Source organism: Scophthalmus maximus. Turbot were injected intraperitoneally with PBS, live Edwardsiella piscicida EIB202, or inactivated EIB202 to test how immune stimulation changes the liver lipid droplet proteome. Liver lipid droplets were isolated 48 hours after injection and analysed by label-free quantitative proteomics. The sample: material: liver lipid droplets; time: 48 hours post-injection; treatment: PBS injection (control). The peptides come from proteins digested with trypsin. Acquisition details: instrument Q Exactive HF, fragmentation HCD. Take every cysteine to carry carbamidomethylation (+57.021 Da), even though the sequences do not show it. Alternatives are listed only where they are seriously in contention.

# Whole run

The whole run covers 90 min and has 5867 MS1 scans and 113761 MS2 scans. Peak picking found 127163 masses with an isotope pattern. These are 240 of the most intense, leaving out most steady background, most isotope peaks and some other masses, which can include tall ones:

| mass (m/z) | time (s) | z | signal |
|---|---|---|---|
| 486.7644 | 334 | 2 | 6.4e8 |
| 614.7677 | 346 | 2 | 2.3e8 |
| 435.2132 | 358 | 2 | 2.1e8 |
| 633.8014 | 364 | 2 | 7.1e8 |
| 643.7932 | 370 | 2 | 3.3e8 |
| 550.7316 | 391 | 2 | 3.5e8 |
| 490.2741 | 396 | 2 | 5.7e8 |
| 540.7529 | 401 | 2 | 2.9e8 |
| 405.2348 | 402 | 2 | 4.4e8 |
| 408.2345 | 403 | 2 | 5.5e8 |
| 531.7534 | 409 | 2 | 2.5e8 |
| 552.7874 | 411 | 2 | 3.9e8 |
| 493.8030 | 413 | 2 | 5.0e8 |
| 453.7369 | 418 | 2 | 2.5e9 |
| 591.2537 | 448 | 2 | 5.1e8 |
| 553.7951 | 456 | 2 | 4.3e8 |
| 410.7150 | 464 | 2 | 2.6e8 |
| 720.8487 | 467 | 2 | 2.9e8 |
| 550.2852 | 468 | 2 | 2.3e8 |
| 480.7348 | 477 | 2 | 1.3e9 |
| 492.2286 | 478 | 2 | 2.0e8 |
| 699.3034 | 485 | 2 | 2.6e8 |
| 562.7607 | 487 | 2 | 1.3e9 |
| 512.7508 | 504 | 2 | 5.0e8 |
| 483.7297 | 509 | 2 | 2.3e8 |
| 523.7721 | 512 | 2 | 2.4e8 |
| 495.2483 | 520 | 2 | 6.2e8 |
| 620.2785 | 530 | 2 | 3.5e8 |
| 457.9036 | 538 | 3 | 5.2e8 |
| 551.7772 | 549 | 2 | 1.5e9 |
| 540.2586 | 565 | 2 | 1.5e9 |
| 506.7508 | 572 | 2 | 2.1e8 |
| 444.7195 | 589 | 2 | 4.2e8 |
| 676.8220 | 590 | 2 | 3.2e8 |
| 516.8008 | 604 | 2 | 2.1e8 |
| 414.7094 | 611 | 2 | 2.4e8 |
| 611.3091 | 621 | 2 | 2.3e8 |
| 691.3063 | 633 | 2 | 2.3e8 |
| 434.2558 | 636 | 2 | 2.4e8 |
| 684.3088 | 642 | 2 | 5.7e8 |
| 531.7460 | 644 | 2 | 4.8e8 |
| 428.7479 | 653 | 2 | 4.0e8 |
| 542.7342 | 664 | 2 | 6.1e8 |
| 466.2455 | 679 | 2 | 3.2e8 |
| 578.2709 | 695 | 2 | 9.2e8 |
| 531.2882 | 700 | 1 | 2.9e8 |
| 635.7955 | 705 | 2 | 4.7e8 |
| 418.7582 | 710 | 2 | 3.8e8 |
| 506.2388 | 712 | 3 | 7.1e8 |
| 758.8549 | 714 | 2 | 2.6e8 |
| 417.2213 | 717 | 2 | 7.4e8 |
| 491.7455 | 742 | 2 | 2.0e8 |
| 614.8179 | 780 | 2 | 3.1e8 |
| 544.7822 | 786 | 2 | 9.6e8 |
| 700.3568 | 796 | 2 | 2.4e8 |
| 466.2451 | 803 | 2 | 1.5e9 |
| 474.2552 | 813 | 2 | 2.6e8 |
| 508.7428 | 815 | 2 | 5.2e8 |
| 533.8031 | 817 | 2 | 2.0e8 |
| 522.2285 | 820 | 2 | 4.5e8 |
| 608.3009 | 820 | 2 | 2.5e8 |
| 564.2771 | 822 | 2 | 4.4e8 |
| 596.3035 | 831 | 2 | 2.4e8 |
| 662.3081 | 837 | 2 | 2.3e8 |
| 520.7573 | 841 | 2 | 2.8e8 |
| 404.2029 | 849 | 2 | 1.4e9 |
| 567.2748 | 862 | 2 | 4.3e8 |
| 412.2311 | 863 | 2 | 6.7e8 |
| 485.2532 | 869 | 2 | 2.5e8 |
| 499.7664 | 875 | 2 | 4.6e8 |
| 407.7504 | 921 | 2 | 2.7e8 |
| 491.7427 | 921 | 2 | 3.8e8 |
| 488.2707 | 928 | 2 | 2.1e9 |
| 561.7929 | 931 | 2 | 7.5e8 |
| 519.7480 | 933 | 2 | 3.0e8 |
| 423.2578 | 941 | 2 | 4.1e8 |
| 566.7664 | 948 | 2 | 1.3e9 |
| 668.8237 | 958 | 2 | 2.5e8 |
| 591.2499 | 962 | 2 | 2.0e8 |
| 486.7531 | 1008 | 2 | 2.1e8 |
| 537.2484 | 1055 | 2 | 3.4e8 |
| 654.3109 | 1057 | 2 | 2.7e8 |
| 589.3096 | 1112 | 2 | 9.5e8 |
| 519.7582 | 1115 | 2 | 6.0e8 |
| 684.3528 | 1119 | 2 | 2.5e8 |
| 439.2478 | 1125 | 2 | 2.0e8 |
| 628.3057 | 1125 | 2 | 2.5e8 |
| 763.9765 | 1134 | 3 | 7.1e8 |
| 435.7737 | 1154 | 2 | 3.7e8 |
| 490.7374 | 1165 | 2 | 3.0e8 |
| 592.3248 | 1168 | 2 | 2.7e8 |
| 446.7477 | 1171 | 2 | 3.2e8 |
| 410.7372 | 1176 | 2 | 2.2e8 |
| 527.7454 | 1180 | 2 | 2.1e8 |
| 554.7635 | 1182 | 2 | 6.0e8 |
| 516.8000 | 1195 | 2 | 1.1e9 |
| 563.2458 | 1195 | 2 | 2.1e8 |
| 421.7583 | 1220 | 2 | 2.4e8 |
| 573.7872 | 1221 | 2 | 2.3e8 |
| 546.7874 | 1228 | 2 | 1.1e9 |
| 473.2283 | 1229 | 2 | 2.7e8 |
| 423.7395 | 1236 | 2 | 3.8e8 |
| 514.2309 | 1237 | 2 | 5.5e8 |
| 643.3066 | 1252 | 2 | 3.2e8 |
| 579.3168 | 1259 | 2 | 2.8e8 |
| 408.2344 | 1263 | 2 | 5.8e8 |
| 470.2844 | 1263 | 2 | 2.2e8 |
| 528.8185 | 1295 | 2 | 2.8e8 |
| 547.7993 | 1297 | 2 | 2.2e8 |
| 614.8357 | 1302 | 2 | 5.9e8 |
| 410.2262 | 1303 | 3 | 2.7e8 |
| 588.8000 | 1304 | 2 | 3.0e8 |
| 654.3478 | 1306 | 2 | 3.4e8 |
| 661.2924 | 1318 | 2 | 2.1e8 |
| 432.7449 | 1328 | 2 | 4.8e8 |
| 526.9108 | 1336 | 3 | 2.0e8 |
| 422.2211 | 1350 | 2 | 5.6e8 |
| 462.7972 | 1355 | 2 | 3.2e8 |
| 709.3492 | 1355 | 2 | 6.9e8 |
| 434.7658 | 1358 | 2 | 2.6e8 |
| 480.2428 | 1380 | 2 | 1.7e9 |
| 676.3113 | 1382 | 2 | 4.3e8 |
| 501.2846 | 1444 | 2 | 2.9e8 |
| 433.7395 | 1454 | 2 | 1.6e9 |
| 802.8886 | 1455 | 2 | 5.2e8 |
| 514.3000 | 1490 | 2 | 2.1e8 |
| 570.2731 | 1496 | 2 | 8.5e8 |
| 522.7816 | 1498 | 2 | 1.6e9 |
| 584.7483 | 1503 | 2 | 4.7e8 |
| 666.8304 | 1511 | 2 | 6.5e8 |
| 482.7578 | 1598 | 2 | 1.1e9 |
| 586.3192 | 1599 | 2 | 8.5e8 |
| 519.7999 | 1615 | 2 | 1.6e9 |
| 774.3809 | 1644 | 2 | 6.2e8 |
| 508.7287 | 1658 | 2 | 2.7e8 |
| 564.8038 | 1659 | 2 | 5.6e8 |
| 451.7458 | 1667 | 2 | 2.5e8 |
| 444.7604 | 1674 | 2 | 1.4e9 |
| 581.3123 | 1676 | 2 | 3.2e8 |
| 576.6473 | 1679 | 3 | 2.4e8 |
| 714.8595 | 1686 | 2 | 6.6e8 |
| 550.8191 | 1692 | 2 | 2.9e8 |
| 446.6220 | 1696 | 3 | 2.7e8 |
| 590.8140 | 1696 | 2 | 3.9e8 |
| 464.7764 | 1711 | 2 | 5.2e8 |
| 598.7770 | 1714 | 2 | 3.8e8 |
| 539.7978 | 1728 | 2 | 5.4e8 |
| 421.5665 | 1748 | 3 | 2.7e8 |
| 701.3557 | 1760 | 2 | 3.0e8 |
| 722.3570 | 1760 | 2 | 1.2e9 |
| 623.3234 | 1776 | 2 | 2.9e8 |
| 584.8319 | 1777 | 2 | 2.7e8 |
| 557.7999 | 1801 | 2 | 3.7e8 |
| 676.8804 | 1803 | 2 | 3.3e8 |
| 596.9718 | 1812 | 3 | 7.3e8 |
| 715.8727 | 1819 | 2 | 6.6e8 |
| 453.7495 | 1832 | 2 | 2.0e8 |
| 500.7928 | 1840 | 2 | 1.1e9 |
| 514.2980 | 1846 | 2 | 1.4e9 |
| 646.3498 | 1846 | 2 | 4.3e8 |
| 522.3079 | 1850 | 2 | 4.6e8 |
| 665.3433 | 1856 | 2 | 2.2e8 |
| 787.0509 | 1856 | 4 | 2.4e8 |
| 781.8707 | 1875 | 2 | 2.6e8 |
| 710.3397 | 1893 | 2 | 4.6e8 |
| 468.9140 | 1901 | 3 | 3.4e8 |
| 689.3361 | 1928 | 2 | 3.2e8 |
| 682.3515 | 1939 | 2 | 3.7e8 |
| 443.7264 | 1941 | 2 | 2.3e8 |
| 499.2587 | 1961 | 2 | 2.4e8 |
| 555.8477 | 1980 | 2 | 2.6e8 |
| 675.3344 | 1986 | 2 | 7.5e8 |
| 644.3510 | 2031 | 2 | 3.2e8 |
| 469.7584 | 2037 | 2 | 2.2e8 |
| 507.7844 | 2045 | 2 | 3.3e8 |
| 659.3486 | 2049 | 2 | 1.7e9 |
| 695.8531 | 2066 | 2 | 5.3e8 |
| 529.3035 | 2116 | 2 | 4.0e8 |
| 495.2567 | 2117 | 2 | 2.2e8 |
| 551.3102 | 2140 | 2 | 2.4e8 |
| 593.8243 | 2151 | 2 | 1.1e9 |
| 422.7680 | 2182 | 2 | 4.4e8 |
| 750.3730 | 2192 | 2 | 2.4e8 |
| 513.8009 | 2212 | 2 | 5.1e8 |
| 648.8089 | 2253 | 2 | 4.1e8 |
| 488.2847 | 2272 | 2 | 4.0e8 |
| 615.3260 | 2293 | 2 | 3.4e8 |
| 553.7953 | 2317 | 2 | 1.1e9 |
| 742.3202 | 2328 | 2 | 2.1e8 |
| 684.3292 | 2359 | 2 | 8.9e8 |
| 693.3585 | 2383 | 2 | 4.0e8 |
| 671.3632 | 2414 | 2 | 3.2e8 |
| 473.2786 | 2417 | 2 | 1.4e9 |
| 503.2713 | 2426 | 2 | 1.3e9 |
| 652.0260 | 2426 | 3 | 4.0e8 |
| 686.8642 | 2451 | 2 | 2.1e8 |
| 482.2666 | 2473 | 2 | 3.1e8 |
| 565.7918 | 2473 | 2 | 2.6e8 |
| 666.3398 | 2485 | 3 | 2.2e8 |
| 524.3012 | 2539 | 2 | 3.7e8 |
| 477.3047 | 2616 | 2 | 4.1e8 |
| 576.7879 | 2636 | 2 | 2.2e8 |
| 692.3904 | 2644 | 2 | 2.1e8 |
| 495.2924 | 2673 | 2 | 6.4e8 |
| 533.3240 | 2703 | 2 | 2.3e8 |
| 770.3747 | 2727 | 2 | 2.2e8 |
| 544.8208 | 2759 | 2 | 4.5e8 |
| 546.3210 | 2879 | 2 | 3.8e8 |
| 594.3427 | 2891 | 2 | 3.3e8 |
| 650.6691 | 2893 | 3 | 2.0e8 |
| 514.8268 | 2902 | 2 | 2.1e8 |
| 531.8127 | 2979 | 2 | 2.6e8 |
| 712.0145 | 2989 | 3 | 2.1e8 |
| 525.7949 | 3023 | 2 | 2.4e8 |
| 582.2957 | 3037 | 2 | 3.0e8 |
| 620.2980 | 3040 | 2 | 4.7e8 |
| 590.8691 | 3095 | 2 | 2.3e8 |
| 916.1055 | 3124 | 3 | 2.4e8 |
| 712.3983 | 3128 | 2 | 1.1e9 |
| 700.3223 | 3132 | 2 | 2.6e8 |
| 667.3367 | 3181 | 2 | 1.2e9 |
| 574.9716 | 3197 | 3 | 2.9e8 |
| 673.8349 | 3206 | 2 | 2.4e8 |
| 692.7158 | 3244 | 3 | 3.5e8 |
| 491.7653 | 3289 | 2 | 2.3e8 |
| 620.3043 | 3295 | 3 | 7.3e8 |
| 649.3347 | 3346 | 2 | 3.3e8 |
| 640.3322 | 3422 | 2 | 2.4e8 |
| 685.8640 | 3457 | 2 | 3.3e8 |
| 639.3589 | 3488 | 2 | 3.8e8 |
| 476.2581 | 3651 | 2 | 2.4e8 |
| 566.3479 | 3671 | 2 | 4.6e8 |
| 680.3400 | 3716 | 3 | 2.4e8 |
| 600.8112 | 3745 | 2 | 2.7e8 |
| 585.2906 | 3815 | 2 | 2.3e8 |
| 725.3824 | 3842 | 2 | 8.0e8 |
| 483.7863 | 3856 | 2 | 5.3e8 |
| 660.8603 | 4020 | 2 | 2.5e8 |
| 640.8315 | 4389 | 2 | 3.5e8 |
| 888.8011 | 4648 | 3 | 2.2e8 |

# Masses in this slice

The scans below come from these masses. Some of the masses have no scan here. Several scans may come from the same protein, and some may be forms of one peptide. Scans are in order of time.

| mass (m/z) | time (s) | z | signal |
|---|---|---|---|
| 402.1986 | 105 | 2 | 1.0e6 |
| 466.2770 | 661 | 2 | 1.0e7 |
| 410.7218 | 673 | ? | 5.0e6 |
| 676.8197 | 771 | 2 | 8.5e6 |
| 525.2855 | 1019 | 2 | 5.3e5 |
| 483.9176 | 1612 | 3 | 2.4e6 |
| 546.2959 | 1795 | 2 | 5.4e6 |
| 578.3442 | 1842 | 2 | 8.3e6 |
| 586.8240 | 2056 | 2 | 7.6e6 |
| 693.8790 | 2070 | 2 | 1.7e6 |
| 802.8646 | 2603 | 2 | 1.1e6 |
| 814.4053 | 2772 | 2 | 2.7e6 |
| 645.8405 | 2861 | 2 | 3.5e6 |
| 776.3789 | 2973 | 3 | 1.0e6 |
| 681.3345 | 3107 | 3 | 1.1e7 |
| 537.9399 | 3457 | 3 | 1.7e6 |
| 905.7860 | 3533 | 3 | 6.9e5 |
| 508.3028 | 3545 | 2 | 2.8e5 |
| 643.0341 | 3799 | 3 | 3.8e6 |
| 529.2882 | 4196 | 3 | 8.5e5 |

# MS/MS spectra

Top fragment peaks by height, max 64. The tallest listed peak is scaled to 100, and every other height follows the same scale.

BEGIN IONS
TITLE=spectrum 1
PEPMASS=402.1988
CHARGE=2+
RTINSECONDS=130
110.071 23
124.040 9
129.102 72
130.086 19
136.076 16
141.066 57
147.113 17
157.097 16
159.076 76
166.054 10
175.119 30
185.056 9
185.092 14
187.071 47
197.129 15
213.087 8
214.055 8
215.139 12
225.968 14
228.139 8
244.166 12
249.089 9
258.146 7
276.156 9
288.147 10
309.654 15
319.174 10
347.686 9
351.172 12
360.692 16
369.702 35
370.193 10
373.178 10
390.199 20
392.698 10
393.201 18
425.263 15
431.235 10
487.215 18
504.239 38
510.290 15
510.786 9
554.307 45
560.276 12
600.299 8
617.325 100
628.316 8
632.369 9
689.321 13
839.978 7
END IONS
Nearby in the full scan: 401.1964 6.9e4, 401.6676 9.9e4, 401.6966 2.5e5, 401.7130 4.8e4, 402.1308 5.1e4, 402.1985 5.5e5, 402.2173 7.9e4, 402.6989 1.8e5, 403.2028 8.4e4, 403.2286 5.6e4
Best match: GELNNEK 98%
Peak annotations: y1 = 147.113, y2 = 276.156, y3 = 390.199, y4 = 504.239, y5 = 617.325, b2 = 187.071, y1-H2O = 129.102, y1-NH3 = 130.086, y2-H2O = 258.146, y4-NH3 = 487.215, y5-NH3 = 600.299, a2 = 159.076

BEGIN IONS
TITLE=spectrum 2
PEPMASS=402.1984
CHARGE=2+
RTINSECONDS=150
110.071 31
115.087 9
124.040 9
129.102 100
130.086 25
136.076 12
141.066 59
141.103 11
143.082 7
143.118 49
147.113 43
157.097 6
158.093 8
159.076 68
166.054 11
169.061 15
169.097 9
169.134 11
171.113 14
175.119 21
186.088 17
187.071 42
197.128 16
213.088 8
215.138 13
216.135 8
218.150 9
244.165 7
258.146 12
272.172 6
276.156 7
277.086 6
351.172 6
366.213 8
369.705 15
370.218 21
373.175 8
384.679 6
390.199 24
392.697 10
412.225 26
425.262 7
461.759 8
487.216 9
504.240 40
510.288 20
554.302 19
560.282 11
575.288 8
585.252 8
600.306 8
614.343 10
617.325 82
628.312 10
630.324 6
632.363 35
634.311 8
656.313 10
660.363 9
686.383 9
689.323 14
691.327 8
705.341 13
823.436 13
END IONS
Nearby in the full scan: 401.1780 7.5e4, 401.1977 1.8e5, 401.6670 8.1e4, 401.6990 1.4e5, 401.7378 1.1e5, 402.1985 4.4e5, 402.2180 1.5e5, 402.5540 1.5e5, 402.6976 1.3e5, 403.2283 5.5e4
The same precursor as scan 1 and at about the same time. Recurring here: scan 1's b2, y1, y2, y3, y4 and y5.
Best match: GELNNEK 98%
Peak annotations: y1 = 147.113, y2 = 276.156, y3 = 390.199, y4 = 504.240, y5 = 617.325, b2 = 187.071, y1-H2O = 129.102, y1-NH3 = 130.086, y2-H2O = 258.146, y3-NH3 = 373.175, y4-NH3 = 487.216, b2-H2O = 169.061, a2 = 159.076

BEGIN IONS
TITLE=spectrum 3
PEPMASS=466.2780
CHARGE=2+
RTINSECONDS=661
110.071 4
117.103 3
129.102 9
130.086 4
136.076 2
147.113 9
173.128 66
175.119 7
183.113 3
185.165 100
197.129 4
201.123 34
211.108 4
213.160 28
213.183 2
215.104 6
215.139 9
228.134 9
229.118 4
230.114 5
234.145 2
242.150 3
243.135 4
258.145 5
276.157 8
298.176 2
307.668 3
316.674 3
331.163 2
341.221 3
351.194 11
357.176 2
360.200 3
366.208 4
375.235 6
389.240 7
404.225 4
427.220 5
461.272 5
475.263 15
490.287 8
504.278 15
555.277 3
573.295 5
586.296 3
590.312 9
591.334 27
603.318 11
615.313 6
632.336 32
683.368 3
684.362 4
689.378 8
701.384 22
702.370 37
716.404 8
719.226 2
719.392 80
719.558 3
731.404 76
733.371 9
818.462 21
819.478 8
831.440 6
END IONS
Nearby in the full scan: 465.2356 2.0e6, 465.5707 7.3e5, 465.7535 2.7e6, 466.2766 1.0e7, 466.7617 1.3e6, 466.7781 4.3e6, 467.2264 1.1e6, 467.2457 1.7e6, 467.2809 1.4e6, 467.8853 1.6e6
Best match: LVQTTLEK 99%
Peak annotations: y1 = 147.113, y2 = 276.157, y3 = 389.240, y4 = 490.287, y5 = 591.334, y6 = 719.392, y6²⁺ = 360.200, y7 = 818.462, b2 = 213.160, b3 = 341.221, y1-H2O = 129.102, y1-NH3 = 130.086, y2-H2O = 258.145, y6-H2O = 701.384, y6-NH3 = 702.370, y6-H2O²⁺ = 351.194, a2 = 185.165, internal TL-H2O = 197.129, internal TL = 215.139, internal VQ = 228.134, internal QT = 230.114, internal LE = 243.135, internal QTT = 331.163

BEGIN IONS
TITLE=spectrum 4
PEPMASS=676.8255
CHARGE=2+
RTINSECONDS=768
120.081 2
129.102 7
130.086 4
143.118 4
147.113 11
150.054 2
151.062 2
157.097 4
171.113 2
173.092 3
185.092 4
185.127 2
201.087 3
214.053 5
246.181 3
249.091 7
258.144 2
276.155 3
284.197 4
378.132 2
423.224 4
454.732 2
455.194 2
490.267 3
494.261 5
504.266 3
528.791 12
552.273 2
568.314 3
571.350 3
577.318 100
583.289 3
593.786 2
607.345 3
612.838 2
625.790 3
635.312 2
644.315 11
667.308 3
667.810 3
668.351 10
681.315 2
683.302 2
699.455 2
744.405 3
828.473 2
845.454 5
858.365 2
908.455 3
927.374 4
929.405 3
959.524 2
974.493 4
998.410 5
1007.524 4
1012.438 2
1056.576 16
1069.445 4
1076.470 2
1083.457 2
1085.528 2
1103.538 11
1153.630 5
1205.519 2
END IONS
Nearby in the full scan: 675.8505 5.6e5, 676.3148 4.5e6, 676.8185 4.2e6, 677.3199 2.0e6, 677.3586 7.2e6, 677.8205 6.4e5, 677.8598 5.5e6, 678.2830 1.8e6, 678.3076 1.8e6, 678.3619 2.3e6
Best match: GILAADESTGSM(+15.99)GK 90%
Peak annotations: y1 = 147.113, y7 = 683.302, y9 = 927.374, y10 = 998.410, y11 = 1069.445, b2 = 171.113, b3 = 284.197, y1-H2O = 129.102, y1-NH3 = 130.086, a2 = 143.118, parent-H2O²⁺ = 667.810

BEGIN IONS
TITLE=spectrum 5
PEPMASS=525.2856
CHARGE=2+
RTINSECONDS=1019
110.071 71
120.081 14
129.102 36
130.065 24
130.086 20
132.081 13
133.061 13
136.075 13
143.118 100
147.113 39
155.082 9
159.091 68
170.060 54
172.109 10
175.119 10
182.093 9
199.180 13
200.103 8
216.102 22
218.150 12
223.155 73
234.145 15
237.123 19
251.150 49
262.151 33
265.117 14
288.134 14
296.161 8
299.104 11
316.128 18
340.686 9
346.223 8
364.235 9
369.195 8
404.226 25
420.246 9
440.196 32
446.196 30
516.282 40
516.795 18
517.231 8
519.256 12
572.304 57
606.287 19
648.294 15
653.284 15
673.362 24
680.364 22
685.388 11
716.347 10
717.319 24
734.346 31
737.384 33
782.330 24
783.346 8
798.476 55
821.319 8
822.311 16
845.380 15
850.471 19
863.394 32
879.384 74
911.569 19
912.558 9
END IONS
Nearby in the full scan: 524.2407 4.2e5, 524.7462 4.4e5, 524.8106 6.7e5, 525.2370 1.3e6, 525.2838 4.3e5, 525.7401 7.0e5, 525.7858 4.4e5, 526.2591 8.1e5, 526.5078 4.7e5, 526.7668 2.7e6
Best match: QALGPYSVSK 99%
Peak annotations: y1 = 147.113, y2 = 234.145, y4 = 420.246, y6 = 680.364, y6²⁺ = 340.686, y7 = 737.384, y7²⁺ = 369.195, y8 = 850.471, b2 = 200.103, y1-H2O = 129.102, y1-NH3 = 130.086, b2-H2O = 182.093, b3-NH3 = 296.161, a2 = 172.109, parent-H2O²⁺ = 516.282, Imm-Y = 136.075

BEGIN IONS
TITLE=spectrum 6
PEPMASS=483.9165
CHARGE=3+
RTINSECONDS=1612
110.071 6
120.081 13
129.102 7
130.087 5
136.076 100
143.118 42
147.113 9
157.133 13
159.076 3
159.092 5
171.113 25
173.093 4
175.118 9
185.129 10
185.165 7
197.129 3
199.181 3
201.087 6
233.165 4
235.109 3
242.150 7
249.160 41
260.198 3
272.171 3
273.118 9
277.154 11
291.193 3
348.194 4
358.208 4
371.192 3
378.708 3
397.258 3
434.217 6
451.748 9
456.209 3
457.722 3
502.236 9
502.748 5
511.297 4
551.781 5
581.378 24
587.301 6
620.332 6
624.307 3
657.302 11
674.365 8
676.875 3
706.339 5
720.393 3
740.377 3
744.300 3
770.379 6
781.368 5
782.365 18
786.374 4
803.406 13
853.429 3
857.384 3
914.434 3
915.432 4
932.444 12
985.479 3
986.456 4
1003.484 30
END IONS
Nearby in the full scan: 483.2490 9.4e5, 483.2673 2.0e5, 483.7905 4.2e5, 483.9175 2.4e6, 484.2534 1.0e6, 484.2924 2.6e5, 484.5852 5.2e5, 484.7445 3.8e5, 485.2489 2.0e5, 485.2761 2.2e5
Best match: YLAVAEEYNHLK 99%
Peak annotations: y1 = 147.113, y2 = 260.198, y3 = 397.258, y4 = 511.297, y5 = 674.365, y6 = 803.406, y7 = 932.444, y8 = 1003.484, y8²⁺ = 502.236, y9²⁺ = 551.781, y10²⁺ = 587.301, b2 = 277.154, b3 = 348.194, y1-H2O = 129.102, y1-NH3 = 130.087, y6-NH3 = 786.374, y7-H2O = 914.434, y7-NH3 = 915.432, y7-H2O²⁺ = 457.722, y8-H2O = 985.479, y8-NH3 = 986.456, a2 = 249.160, internal AV-CO = 143.118, internal LA-CO = 157.133, internal AV = 171.113, internal AE-CO = 173.093, internal LA = 185.129, internal AE = 201.087, internal AVA = 242.150, internal AVAE = 371.192, Imm-H = 110.071, Imm-Y = 136.076

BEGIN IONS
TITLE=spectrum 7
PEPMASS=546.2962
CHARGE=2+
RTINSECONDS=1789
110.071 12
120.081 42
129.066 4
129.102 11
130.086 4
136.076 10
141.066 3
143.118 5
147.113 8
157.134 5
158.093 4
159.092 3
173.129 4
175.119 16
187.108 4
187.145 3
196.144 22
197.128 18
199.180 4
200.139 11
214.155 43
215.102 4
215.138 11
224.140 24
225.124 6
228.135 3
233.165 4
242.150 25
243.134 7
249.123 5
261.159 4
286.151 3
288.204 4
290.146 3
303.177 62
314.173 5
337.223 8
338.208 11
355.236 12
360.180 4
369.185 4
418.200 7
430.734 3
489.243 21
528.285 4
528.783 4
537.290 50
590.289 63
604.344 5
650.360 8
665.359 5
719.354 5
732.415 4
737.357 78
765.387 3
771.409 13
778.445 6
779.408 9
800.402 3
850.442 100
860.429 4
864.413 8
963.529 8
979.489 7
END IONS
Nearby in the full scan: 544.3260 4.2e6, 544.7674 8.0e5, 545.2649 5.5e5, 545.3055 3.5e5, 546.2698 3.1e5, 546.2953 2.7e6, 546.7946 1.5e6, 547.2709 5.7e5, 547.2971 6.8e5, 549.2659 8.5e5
Best match: QLLFTADQR 99%
Peak annotations: y1 = 175.119, y2 = 303.177, y3 = 418.200, y4 = 489.243, y5 = 590.289, y6 = 737.357, y6²⁺ = 369.185, y7 = 850.442, y8 = 963.529, b2 = 242.150, b3 = 355.236, y1-NH3 = 158.093, y2-NH3 = 286.151, y6-H2O = 719.354, y6-H2O²⁺ = 360.180, b2-H2O = 224.140, b2-NH3 = 225.124, b3-H2O = 337.223, b3-NH3 = 338.208, b7-H2O = 771.409, a2 = 214.155, parent-H2O²⁺ = 537.290, internal LF-CO = 233.165, internal FT = 249.123, internal LF = 261.159, Imm-F = 120.081

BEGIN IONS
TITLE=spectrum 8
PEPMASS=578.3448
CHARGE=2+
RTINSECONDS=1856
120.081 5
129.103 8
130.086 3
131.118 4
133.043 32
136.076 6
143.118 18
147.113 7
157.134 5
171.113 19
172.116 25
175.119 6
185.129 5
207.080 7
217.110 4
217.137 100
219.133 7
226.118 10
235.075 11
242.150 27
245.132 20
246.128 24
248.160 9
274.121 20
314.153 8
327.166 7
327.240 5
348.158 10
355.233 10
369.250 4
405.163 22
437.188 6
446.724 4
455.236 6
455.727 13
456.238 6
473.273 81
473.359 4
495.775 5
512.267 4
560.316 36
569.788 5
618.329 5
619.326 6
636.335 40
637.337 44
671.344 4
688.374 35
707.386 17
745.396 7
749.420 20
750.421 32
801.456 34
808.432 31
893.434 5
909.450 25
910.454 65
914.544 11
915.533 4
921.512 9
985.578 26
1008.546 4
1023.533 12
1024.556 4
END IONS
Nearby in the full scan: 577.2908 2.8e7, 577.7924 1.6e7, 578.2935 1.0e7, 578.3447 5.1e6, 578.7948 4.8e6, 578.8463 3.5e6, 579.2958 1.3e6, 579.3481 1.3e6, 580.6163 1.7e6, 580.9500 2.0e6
Best match: AVALLQGQSIR 99%
Peak annotations: y1 = 175.119, y5 = 560.316, y6 = 688.374, y7 = 801.456, y8 = 914.544, y9 = 985.578, b2 = 171.113, b3 = 242.150, b4 = 355.233, y6-NH3 = 671.344, a2 = 143.118, a4 = 327.240
Looks chimeric with: MLCIYPQTK (2+, m/z 577.29): y1 = 147.113, b2 = 245.132, y2 = 248.160, b3 = 405.163, y4 = 473.273, y5 = 636.335, y6 = 749.420, y7 = 909.450

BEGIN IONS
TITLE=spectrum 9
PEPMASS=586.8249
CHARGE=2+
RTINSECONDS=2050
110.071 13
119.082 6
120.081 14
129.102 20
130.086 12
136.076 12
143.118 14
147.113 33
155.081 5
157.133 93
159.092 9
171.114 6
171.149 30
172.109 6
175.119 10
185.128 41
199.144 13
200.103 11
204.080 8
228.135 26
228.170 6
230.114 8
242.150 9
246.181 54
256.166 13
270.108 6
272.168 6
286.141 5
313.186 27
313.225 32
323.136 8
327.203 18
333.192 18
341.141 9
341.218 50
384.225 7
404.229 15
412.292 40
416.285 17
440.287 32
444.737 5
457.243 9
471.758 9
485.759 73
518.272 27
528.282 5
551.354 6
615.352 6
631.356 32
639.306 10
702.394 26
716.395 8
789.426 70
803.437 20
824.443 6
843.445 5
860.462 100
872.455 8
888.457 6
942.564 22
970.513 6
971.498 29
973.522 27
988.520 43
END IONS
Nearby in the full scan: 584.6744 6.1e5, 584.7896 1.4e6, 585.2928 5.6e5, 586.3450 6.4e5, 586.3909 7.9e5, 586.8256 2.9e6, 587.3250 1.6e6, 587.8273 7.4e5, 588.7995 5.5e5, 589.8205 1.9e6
Best match: ALQASALNAWK 99%
Peak annotations: y1 = 147.113, y2 = 333.192, y3 = 404.229, y4 = 518.272, y5 = 631.356, y6 = 702.394, y7 = 789.426, y8 = 860.462, y9 = 988.520, b2 = 185.128, b3 = 313.186, b4 = 384.225, y1-H2O = 129.102, y1-NH3 = 130.086, y9-H2O = 970.513, y9-NH3 = 971.498, y9-H2O²⁺ = 485.759, a2 = 157.133, internal QA-CO = 172.109, internal QA = 200.103, internal LN = 228.135, internal ASA = 230.114, internal LQ = 242.150, Imm-W = 159.092

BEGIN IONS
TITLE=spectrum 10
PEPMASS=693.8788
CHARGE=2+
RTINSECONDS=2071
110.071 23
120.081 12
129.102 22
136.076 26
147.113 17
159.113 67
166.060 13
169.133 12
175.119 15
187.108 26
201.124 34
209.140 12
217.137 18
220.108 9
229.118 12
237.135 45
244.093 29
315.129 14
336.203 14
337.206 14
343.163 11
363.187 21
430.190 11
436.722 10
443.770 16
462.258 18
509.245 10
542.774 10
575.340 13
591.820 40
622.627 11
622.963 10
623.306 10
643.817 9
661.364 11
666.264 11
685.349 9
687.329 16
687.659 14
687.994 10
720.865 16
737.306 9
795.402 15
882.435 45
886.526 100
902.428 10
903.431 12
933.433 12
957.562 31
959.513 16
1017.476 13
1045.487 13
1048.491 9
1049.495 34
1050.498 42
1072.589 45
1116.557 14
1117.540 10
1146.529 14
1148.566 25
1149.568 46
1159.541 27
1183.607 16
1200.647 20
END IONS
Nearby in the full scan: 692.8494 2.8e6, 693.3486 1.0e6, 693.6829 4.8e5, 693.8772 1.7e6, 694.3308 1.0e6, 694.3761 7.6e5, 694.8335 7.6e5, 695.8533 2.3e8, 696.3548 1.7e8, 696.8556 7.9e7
Best match: SVQDAPTLLVSEK 99%
Peak annotations: y1 = 147.113, y3 = 363.187, y4 = 462.258, y5 = 575.340, y8 = 886.526, y8²⁺ = 443.770, y9 = 957.562, y10 = 1072.589, y11 = 1200.647, b2 = 187.108, b4 = 430.190, y1-H2O = 129.102, y6-NH3²⁺ = 336.203, y11-H2O²⁺ = 591.820, a2 = 159.113, internal QDA = 315.129
Looks chimeric with: DLGGYSTTGDFVR (2+, m/z 694.32): y1 = 175.119, b2 = 229.118, b4 = 343.163, y7 = 795.402, y8 = 882.435, y11 = 1159.541

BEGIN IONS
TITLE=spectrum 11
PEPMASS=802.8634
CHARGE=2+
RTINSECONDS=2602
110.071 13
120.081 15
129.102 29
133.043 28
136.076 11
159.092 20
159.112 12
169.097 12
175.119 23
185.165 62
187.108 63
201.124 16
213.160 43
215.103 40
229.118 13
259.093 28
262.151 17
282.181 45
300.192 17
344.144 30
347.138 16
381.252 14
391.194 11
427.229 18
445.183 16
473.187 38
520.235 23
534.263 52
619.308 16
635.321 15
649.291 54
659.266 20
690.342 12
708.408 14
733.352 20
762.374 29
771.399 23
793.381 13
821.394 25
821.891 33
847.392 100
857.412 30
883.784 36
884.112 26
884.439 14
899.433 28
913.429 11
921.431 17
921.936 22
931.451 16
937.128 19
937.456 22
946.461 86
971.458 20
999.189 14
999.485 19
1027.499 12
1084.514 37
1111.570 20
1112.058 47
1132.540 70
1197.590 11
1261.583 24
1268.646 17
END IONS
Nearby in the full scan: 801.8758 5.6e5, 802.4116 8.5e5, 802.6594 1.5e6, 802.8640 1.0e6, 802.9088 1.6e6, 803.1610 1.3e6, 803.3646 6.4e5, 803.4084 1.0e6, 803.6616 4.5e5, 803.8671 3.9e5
Best match: DVEEWVNNVEESR 99%
Peak annotations: y1 = 175.119, y2 = 262.151, y3 = 391.194, y4 = 520.235, y5 = 619.308, y6 = 733.352, y7 = 847.392, y8 = 946.461, y9 = 1132.540, y10 = 1261.583, b2 = 215.103, b3 = 344.144, b4 = 473.187, b5 = 659.266, a2 = 187.108, internal VNNV = 427.229, Imm-W = 159.092

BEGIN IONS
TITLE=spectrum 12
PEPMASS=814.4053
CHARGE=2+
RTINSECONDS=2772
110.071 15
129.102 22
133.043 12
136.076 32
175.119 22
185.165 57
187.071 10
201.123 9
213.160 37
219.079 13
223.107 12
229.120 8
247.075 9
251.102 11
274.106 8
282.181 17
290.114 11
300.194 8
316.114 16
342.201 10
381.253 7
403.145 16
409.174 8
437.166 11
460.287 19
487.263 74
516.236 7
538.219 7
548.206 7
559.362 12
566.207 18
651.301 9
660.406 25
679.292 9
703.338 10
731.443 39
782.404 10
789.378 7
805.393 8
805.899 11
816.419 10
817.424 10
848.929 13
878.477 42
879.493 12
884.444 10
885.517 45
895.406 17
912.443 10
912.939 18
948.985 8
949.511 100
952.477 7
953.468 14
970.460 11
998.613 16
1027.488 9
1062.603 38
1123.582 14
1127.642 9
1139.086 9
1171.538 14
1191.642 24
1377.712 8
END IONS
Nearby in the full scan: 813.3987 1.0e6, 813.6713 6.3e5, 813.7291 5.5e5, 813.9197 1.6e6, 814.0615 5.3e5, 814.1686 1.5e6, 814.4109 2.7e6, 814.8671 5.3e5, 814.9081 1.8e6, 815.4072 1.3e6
Best match: YSGEEIAM(+15.99)ATVTALR 99%
Peak annotations: y1 = 175.119, y4 = 460.287, y5 = 559.362, y6 = 660.406, y7 = 731.443, y8 = 878.477, y9 = 949.511, y10 = 1062.603, y11 = 1191.642, y13 = 1377.712, b2 = 251.102, b4 = 437.166, b5 = 566.207, b6 = 679.292, y9-CH4SO = 885.517, y11-CH4SO = 1127.642, b3-H2O = 290.114, b5-H2O = 548.206, a2 = 223.107, a4 = 409.174, a6 = 651.301, parent-CH4SO²⁺ = 782.404, parent-H2O²⁺ = 805.393, parent-NH3²⁺ = 805.899, internal GE = 187.071, internal TV = 201.123, internal AM(+15.99) = 219.079, internal SGE = 274.106, internal GEE = 316.114, internal SGEE = 403.145, Imm-Y = 136.076

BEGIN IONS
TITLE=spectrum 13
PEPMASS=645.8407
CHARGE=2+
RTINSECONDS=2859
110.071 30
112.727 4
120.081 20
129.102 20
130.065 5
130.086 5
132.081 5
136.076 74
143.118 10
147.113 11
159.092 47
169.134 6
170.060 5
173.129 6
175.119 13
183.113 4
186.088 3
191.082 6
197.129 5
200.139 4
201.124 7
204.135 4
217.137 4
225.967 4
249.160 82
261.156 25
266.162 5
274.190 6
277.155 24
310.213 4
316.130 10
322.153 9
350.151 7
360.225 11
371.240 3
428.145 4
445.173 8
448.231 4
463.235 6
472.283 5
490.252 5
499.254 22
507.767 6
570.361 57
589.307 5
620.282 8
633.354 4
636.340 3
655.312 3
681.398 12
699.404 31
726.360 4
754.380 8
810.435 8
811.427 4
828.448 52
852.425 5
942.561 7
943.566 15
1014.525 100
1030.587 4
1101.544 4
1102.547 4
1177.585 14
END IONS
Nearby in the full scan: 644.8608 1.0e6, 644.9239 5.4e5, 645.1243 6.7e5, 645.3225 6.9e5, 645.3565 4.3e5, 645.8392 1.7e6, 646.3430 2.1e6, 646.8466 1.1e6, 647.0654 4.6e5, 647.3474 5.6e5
Best match: IYWEEPLVGGK 99%
Peak annotations: y1 = 147.113, y2 = 204.135, y3 = 261.156, y4 = 360.225, y6 = 570.361, y7 = 699.404, y8 = 828.448, y9 = 1014.525, y9²⁺ = 507.767, y10 = 1177.585, b2 = 277.155, b3 = 463.235, y1-H2O = 129.102, y1-NH3 = 130.086, y7-H2O = 681.398, y8-H2O = 810.435, y8-NH3 = 811.427, y9-NH3²⁺ = 499.254, a2 = 249.160, internal PLV = 310.213, internal WE = 316.130, internal YW-CO = 322.153, internal YW = 350.151, internal WEE = 445.173, Imm-Y = 136.076, Imm-W = 159.092

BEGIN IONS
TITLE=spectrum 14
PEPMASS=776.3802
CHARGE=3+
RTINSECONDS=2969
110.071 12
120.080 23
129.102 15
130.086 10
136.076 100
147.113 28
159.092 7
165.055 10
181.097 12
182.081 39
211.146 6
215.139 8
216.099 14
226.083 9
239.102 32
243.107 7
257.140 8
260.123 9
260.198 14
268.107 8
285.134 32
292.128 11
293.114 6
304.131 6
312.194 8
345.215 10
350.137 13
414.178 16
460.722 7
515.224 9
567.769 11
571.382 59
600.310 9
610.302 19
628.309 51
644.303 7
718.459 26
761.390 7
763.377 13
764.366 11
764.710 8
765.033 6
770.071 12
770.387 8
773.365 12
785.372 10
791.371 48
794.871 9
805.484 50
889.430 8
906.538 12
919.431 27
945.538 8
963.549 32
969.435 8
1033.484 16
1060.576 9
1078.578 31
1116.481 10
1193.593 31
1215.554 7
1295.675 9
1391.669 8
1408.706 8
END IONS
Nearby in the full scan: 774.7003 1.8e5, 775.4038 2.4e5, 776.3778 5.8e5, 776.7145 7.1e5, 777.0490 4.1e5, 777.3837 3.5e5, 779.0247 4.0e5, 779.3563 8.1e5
Best match: FHETLYQNTDDGTSFPTLIK 99%
Peak annotations: y1 = 147.113, y2 = 260.198, y5 = 571.382, y6 = 718.459, y7 = 805.484, y8 = 906.538, y9 = 963.549, y10 = 1078.578, y11 = 1193.593, y13 = 1408.706, b2 = 285.134, b3 = 414.178, b4 = 515.224, b5 = 628.309, b6 = 791.371, b7 = 919.431, b8 = 1033.484, b9²⁺ = 567.769, y1-H2O = 129.102, y1-NH3 = 130.086, y9-H2O = 945.538, y10-H2O = 1060.576, y13-NH3 = 1391.669, b5-H2O = 610.302, b6-H2O = 773.365, a2 = 257.140, a6 = 763.377, parent-H2O³⁺ = 770.387, internal TL = 215.139, internal NT = 216.099, internal QN = 243.107, internal YQ = 292.128, internal PTL = 312.194, Imm-H = 110.071, Imm-F = 120.080, Imm-Y = 136.076

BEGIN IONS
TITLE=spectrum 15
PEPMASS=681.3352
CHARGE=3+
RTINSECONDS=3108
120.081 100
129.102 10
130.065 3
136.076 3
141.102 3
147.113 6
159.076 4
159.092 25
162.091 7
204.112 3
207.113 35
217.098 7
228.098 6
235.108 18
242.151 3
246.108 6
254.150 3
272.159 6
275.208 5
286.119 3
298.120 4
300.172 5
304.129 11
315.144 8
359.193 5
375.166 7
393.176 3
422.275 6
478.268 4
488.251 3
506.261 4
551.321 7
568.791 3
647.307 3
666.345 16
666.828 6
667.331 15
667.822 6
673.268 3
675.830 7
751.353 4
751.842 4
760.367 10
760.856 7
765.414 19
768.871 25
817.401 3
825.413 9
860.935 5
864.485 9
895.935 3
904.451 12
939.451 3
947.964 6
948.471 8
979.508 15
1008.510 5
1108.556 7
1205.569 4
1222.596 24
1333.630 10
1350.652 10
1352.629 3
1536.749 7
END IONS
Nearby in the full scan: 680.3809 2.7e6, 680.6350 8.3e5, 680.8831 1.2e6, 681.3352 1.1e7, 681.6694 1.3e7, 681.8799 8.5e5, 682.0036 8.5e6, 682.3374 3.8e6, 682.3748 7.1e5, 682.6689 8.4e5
Best match: FSSALWQNEDVVDEFKK 99%
Peak annotations: y1 = 147.113, y2 = 275.208, y3 = 422.275, y4 = 551.321, y5 = 666.345, y6 = 765.414, y7 = 864.485, y8 = 979.508, y9 = 1108.556, y10 = 1222.596, y11 = 1350.652, y11²⁺ = 675.830, y12 = 1536.749, y12²⁺ = 768.871, y13²⁺ = 825.413, y14²⁺ = 860.935, y15²⁺ = 904.451, y16²⁺ = 947.964, b2 = 235.108, b4 = 393.176, b5 = 506.261, y1-H2O = 129.102, y10-NH3 = 1205.569, y11-NH3 = 1333.630, y11-H2O²⁺ = 666.828, y15-NH3²⁺ = 895.935, b2-H2O = 217.098, b3-H2O = 304.129, b4-H2O = 375.166, b5-H2O = 488.251, a2 = 207.113, a5 = 478.268, internal SA = 159.076, internal SSA-H2O = 228.098, internal SSA = 246.108, internal SAL-H2O = 254.150, internal SAL = 272.159, internal LW = 300.172, internal WQ = 315.144, internal SSAL = 359.193, Imm-F = 120.081, Imm-W = 159.092, y16²⁺+i = 948.471

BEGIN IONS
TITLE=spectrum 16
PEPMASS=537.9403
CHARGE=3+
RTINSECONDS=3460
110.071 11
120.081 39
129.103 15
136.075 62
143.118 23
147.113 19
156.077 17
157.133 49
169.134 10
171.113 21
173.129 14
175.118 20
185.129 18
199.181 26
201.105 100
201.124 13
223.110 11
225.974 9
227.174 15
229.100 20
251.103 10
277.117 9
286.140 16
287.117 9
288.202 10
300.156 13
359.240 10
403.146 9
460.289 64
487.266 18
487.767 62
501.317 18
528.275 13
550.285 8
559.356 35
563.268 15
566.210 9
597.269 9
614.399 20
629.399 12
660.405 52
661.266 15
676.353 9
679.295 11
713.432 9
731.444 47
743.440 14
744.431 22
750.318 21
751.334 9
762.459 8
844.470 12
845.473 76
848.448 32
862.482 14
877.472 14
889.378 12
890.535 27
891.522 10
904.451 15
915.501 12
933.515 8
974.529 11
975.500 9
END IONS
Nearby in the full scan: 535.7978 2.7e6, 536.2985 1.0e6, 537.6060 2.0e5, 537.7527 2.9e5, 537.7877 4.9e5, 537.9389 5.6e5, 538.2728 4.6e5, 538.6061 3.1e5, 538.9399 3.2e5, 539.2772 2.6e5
Compared with scan 12, this peptide measures about 16.00 Da lighter. Shared peaks include that scan's b2, b5, b6, y1, y4, y5, y6 and y7. Shifted by that mass: scan 12's y8 to 862.482, y9 to 933.515.
Best match: YSGEEIAMATVTALR 99%
Peak annotations: y1 = 175.118, y2 = 288.202, y3 = 359.240, y4 = 460.289, y5 = 559.356, y6 = 660.405, y7 = 731.444, y8 = 862.482, y9 = 933.515, b2 = 251.103, b5 = 566.210, b6 = 679.295, y7-H2O = 713.432, y8-H2O = 844.470, y9-H2O = 915.501, a2 = 223.110, internal SGEE = 403.146, Imm-Y = 136.075

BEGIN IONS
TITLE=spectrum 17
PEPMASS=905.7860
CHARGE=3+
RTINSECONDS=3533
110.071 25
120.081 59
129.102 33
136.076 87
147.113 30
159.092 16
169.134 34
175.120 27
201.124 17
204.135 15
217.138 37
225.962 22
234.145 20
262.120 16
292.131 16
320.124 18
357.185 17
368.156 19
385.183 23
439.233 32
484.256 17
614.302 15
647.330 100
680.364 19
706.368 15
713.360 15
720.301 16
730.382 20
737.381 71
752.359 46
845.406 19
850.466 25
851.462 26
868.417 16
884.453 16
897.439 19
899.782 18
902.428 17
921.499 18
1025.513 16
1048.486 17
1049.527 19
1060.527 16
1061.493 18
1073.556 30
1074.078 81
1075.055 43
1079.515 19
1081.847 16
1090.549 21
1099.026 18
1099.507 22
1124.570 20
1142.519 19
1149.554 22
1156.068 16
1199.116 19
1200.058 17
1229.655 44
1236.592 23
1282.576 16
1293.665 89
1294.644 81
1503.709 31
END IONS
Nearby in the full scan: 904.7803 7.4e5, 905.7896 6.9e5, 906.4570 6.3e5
Relative to scan 5, the neutral mass is about 1665.78 Da heavier. The peaks in common include that scan's y1, y2, y6, y7 and y8.
Best match: GGGNVVFVSSVAGYQPM(+15.99)QALGPYSVSK 90%
Peak annotations: y1 = 147.113, y2 = 234.145, y6 = 680.364, y7 = 737.381, y8 = 850.466, y9 = 921.499, y12 = 1293.665, y12²⁺ = 647.330, b5 = 385.183, b6 = 484.256, b8 = 730.382, b14 = 1294.644, y1-H2O = 129.102, y12-CH4SO = 1229.655, y17-H2O²⁺ = 897.439, b5-NH3 = 368.156, b7-NH3 = 614.302, b8-NH3 = 713.360, a5 = 357.185, parent-CH4SO³⁺ = 884.453, parent-H2O³⁺ = 899.782, internal YQ = 292.131, Imm-F = 120.081, Imm-Y = 136.076, y8+i = 851.462

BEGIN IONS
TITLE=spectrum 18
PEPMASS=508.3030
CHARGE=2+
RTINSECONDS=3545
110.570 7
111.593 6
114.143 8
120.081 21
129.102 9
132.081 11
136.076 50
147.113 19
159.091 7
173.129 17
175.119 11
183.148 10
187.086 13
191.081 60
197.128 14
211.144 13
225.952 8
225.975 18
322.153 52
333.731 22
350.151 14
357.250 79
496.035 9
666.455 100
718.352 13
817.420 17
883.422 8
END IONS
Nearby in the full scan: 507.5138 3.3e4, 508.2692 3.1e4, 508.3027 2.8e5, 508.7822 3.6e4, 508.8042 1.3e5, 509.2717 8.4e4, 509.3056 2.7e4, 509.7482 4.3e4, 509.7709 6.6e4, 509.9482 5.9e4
Best match: YWPVIPLK 40%; or other 60%
Peak annotations: y1 = 147.113, y3 = 357.250, y6 = 666.455, y6²⁺ = 333.731, b2 = 350.151, y1-H2O = 129.102, a2 = 322.153, internal IP-CO = 183.148, internal PV = 197.128, internal IP = 211.144, Imm-Y = 136.076, Imm-W = 159.091

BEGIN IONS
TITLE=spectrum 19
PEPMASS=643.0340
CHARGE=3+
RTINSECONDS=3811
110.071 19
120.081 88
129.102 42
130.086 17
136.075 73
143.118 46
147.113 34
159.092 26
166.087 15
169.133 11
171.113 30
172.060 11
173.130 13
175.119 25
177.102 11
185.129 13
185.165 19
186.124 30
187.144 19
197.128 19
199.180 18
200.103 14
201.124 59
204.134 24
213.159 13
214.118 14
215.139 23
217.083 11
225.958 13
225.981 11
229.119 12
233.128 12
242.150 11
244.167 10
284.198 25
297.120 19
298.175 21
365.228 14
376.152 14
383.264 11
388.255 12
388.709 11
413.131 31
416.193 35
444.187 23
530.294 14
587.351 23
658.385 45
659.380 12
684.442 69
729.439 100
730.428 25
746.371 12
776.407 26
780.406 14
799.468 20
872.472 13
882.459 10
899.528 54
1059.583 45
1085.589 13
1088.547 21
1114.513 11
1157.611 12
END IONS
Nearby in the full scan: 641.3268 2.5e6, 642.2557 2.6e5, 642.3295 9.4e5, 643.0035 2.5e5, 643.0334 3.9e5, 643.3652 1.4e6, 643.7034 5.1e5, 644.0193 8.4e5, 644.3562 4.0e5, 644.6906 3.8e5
Best match: VAIVTASTDGIGLAAAQALGK 99%
Peak annotations: y1 = 147.113, y2 = 204.134, y4 = 388.255, y6 = 587.351, y7 = 658.385, y8 = 729.439, y10 = 899.528, b2 = 171.113, b3 = 284.198, b4 = 383.264, b12 = 1085.589, y1-H2O = 129.102, y1-NH3 = 130.086, y2-H2O = 186.124, a2 = 143.118, internal AAA = 214.118, internal GLA = 242.150

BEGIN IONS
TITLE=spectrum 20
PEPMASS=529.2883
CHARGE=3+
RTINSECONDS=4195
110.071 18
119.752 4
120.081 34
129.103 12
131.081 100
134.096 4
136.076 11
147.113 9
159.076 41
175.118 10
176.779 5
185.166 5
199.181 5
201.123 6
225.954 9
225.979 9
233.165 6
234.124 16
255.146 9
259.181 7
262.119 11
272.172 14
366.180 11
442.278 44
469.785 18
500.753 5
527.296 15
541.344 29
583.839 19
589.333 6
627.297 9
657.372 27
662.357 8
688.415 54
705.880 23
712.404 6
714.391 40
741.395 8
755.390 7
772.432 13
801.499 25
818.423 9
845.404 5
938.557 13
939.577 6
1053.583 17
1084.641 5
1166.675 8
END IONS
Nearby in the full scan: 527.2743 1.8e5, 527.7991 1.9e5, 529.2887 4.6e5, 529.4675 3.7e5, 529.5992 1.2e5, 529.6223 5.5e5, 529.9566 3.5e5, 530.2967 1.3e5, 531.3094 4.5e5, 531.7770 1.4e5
Best match: SANFLDHLFVGIPR 99%
Peak annotations: y1 = 175.118, y2 = 272.172, y4 = 442.278, y5 = 541.344, y6 = 688.415, y7 = 801.499, y8 = 938.557, y8²⁺ = 469.785, y9 = 1053.583, y9²⁺ = 527.296, y10 = 1166.675, y10²⁺ = 583.839, y11²⁺ = 657.372, y12²⁺ = 714.391, b2 = 159.076, y2-NH3 = 255.146, y12-NH3²⁺ = 705.880, y13-NH3²⁺ = 741.395, a2 = 131.081, internal NF-CO = 234.124, internal NF = 262.119, Imm-H = 110.071, Imm-F = 120.081

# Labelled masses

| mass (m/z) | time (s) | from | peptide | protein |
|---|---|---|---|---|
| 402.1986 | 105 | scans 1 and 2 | GELNNEK | aldocb |
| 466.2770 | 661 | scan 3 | LVQTTLEK | dhrs4 |
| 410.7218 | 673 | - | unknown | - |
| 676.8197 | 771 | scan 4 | GILAADESTGSM(+15.99)GK | aldocb |
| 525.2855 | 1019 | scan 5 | QALGPYSVSK | dhrs4 |
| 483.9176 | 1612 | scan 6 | YLAVAEEYNHLK | non-specific serine/threonine protein kinase (A0A6A4TC17) |
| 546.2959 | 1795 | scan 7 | QLLFTADQR | aldocb |
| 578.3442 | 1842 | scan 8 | AVALLQGQSIR | dhrs4 |
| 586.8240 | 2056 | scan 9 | ALQASALNAWK | aldocb |
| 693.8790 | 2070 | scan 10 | SVQDAPTLLVSEK | non-specific serine/threonine protein kinase (A0A6A4TC17) |
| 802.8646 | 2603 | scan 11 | DVEEWVNNVEESR | non-specific serine/threonine protein kinase (A0A6A4TC17) |
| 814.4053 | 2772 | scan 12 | YSGEEIAM(+15.99)ATVTALR | aldocb |
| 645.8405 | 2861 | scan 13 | IYWEEPLVGGK | non-specific serine/threonine protein kinase (A0A6A4TC17) |
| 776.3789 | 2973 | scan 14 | FHETLYQNTDDGTSFPTLIK | aldocb |
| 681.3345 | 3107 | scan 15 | FSSALWQNEDVVDEFKK | dhrs4 |
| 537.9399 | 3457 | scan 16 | YSGEEIAMATVTALR | aldocb |
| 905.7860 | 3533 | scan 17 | GGGNVVFVSSVAGYQPM(+15.99)QALGPYSVSK | dhrs4 |
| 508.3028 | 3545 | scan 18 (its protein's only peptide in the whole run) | YWPVIPLK (only a guess) | Gem-associated protein 8 (A0A6A4TQQ2), if the peptide is right (rests on one peptide) |
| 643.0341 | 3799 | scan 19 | VAIVTASTDGIGLAAAQALGK | dhrs4 |
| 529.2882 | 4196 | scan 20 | SANFLDHLFVGIPR | Putative T-cell immunomodulatory protein (A0A2U9BDX4) |

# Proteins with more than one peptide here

- Scans 1, 2, 4, 7, 9, 12, 14 and 16: 6 peptides of Fructose-bisphosphate aldolase (aldocb, A0A8D3DHI9). These scans cover residues 29-42, 61-69, 80-99, 244-258 and 305-322 of its 452 residues.
- Scans 3, 5, 8, 15, 17 and 19: 6 peptides of Dehydrogenase/reductase (SDR family) member 4 (dhrs4, A0A8D2ZY71). These scans cover residues 29-49, 67-77, 94-101, 155-181 and 214-230 of its 273 residues.
- Scans 6, 10, 11 and 13: 4 peptides of non-specific serine/threonine protein kinase (F2P81_005470, A0A6A4TC17). These scans cover residues 762-772, 778-803 and 966-977 of its 1014 residues.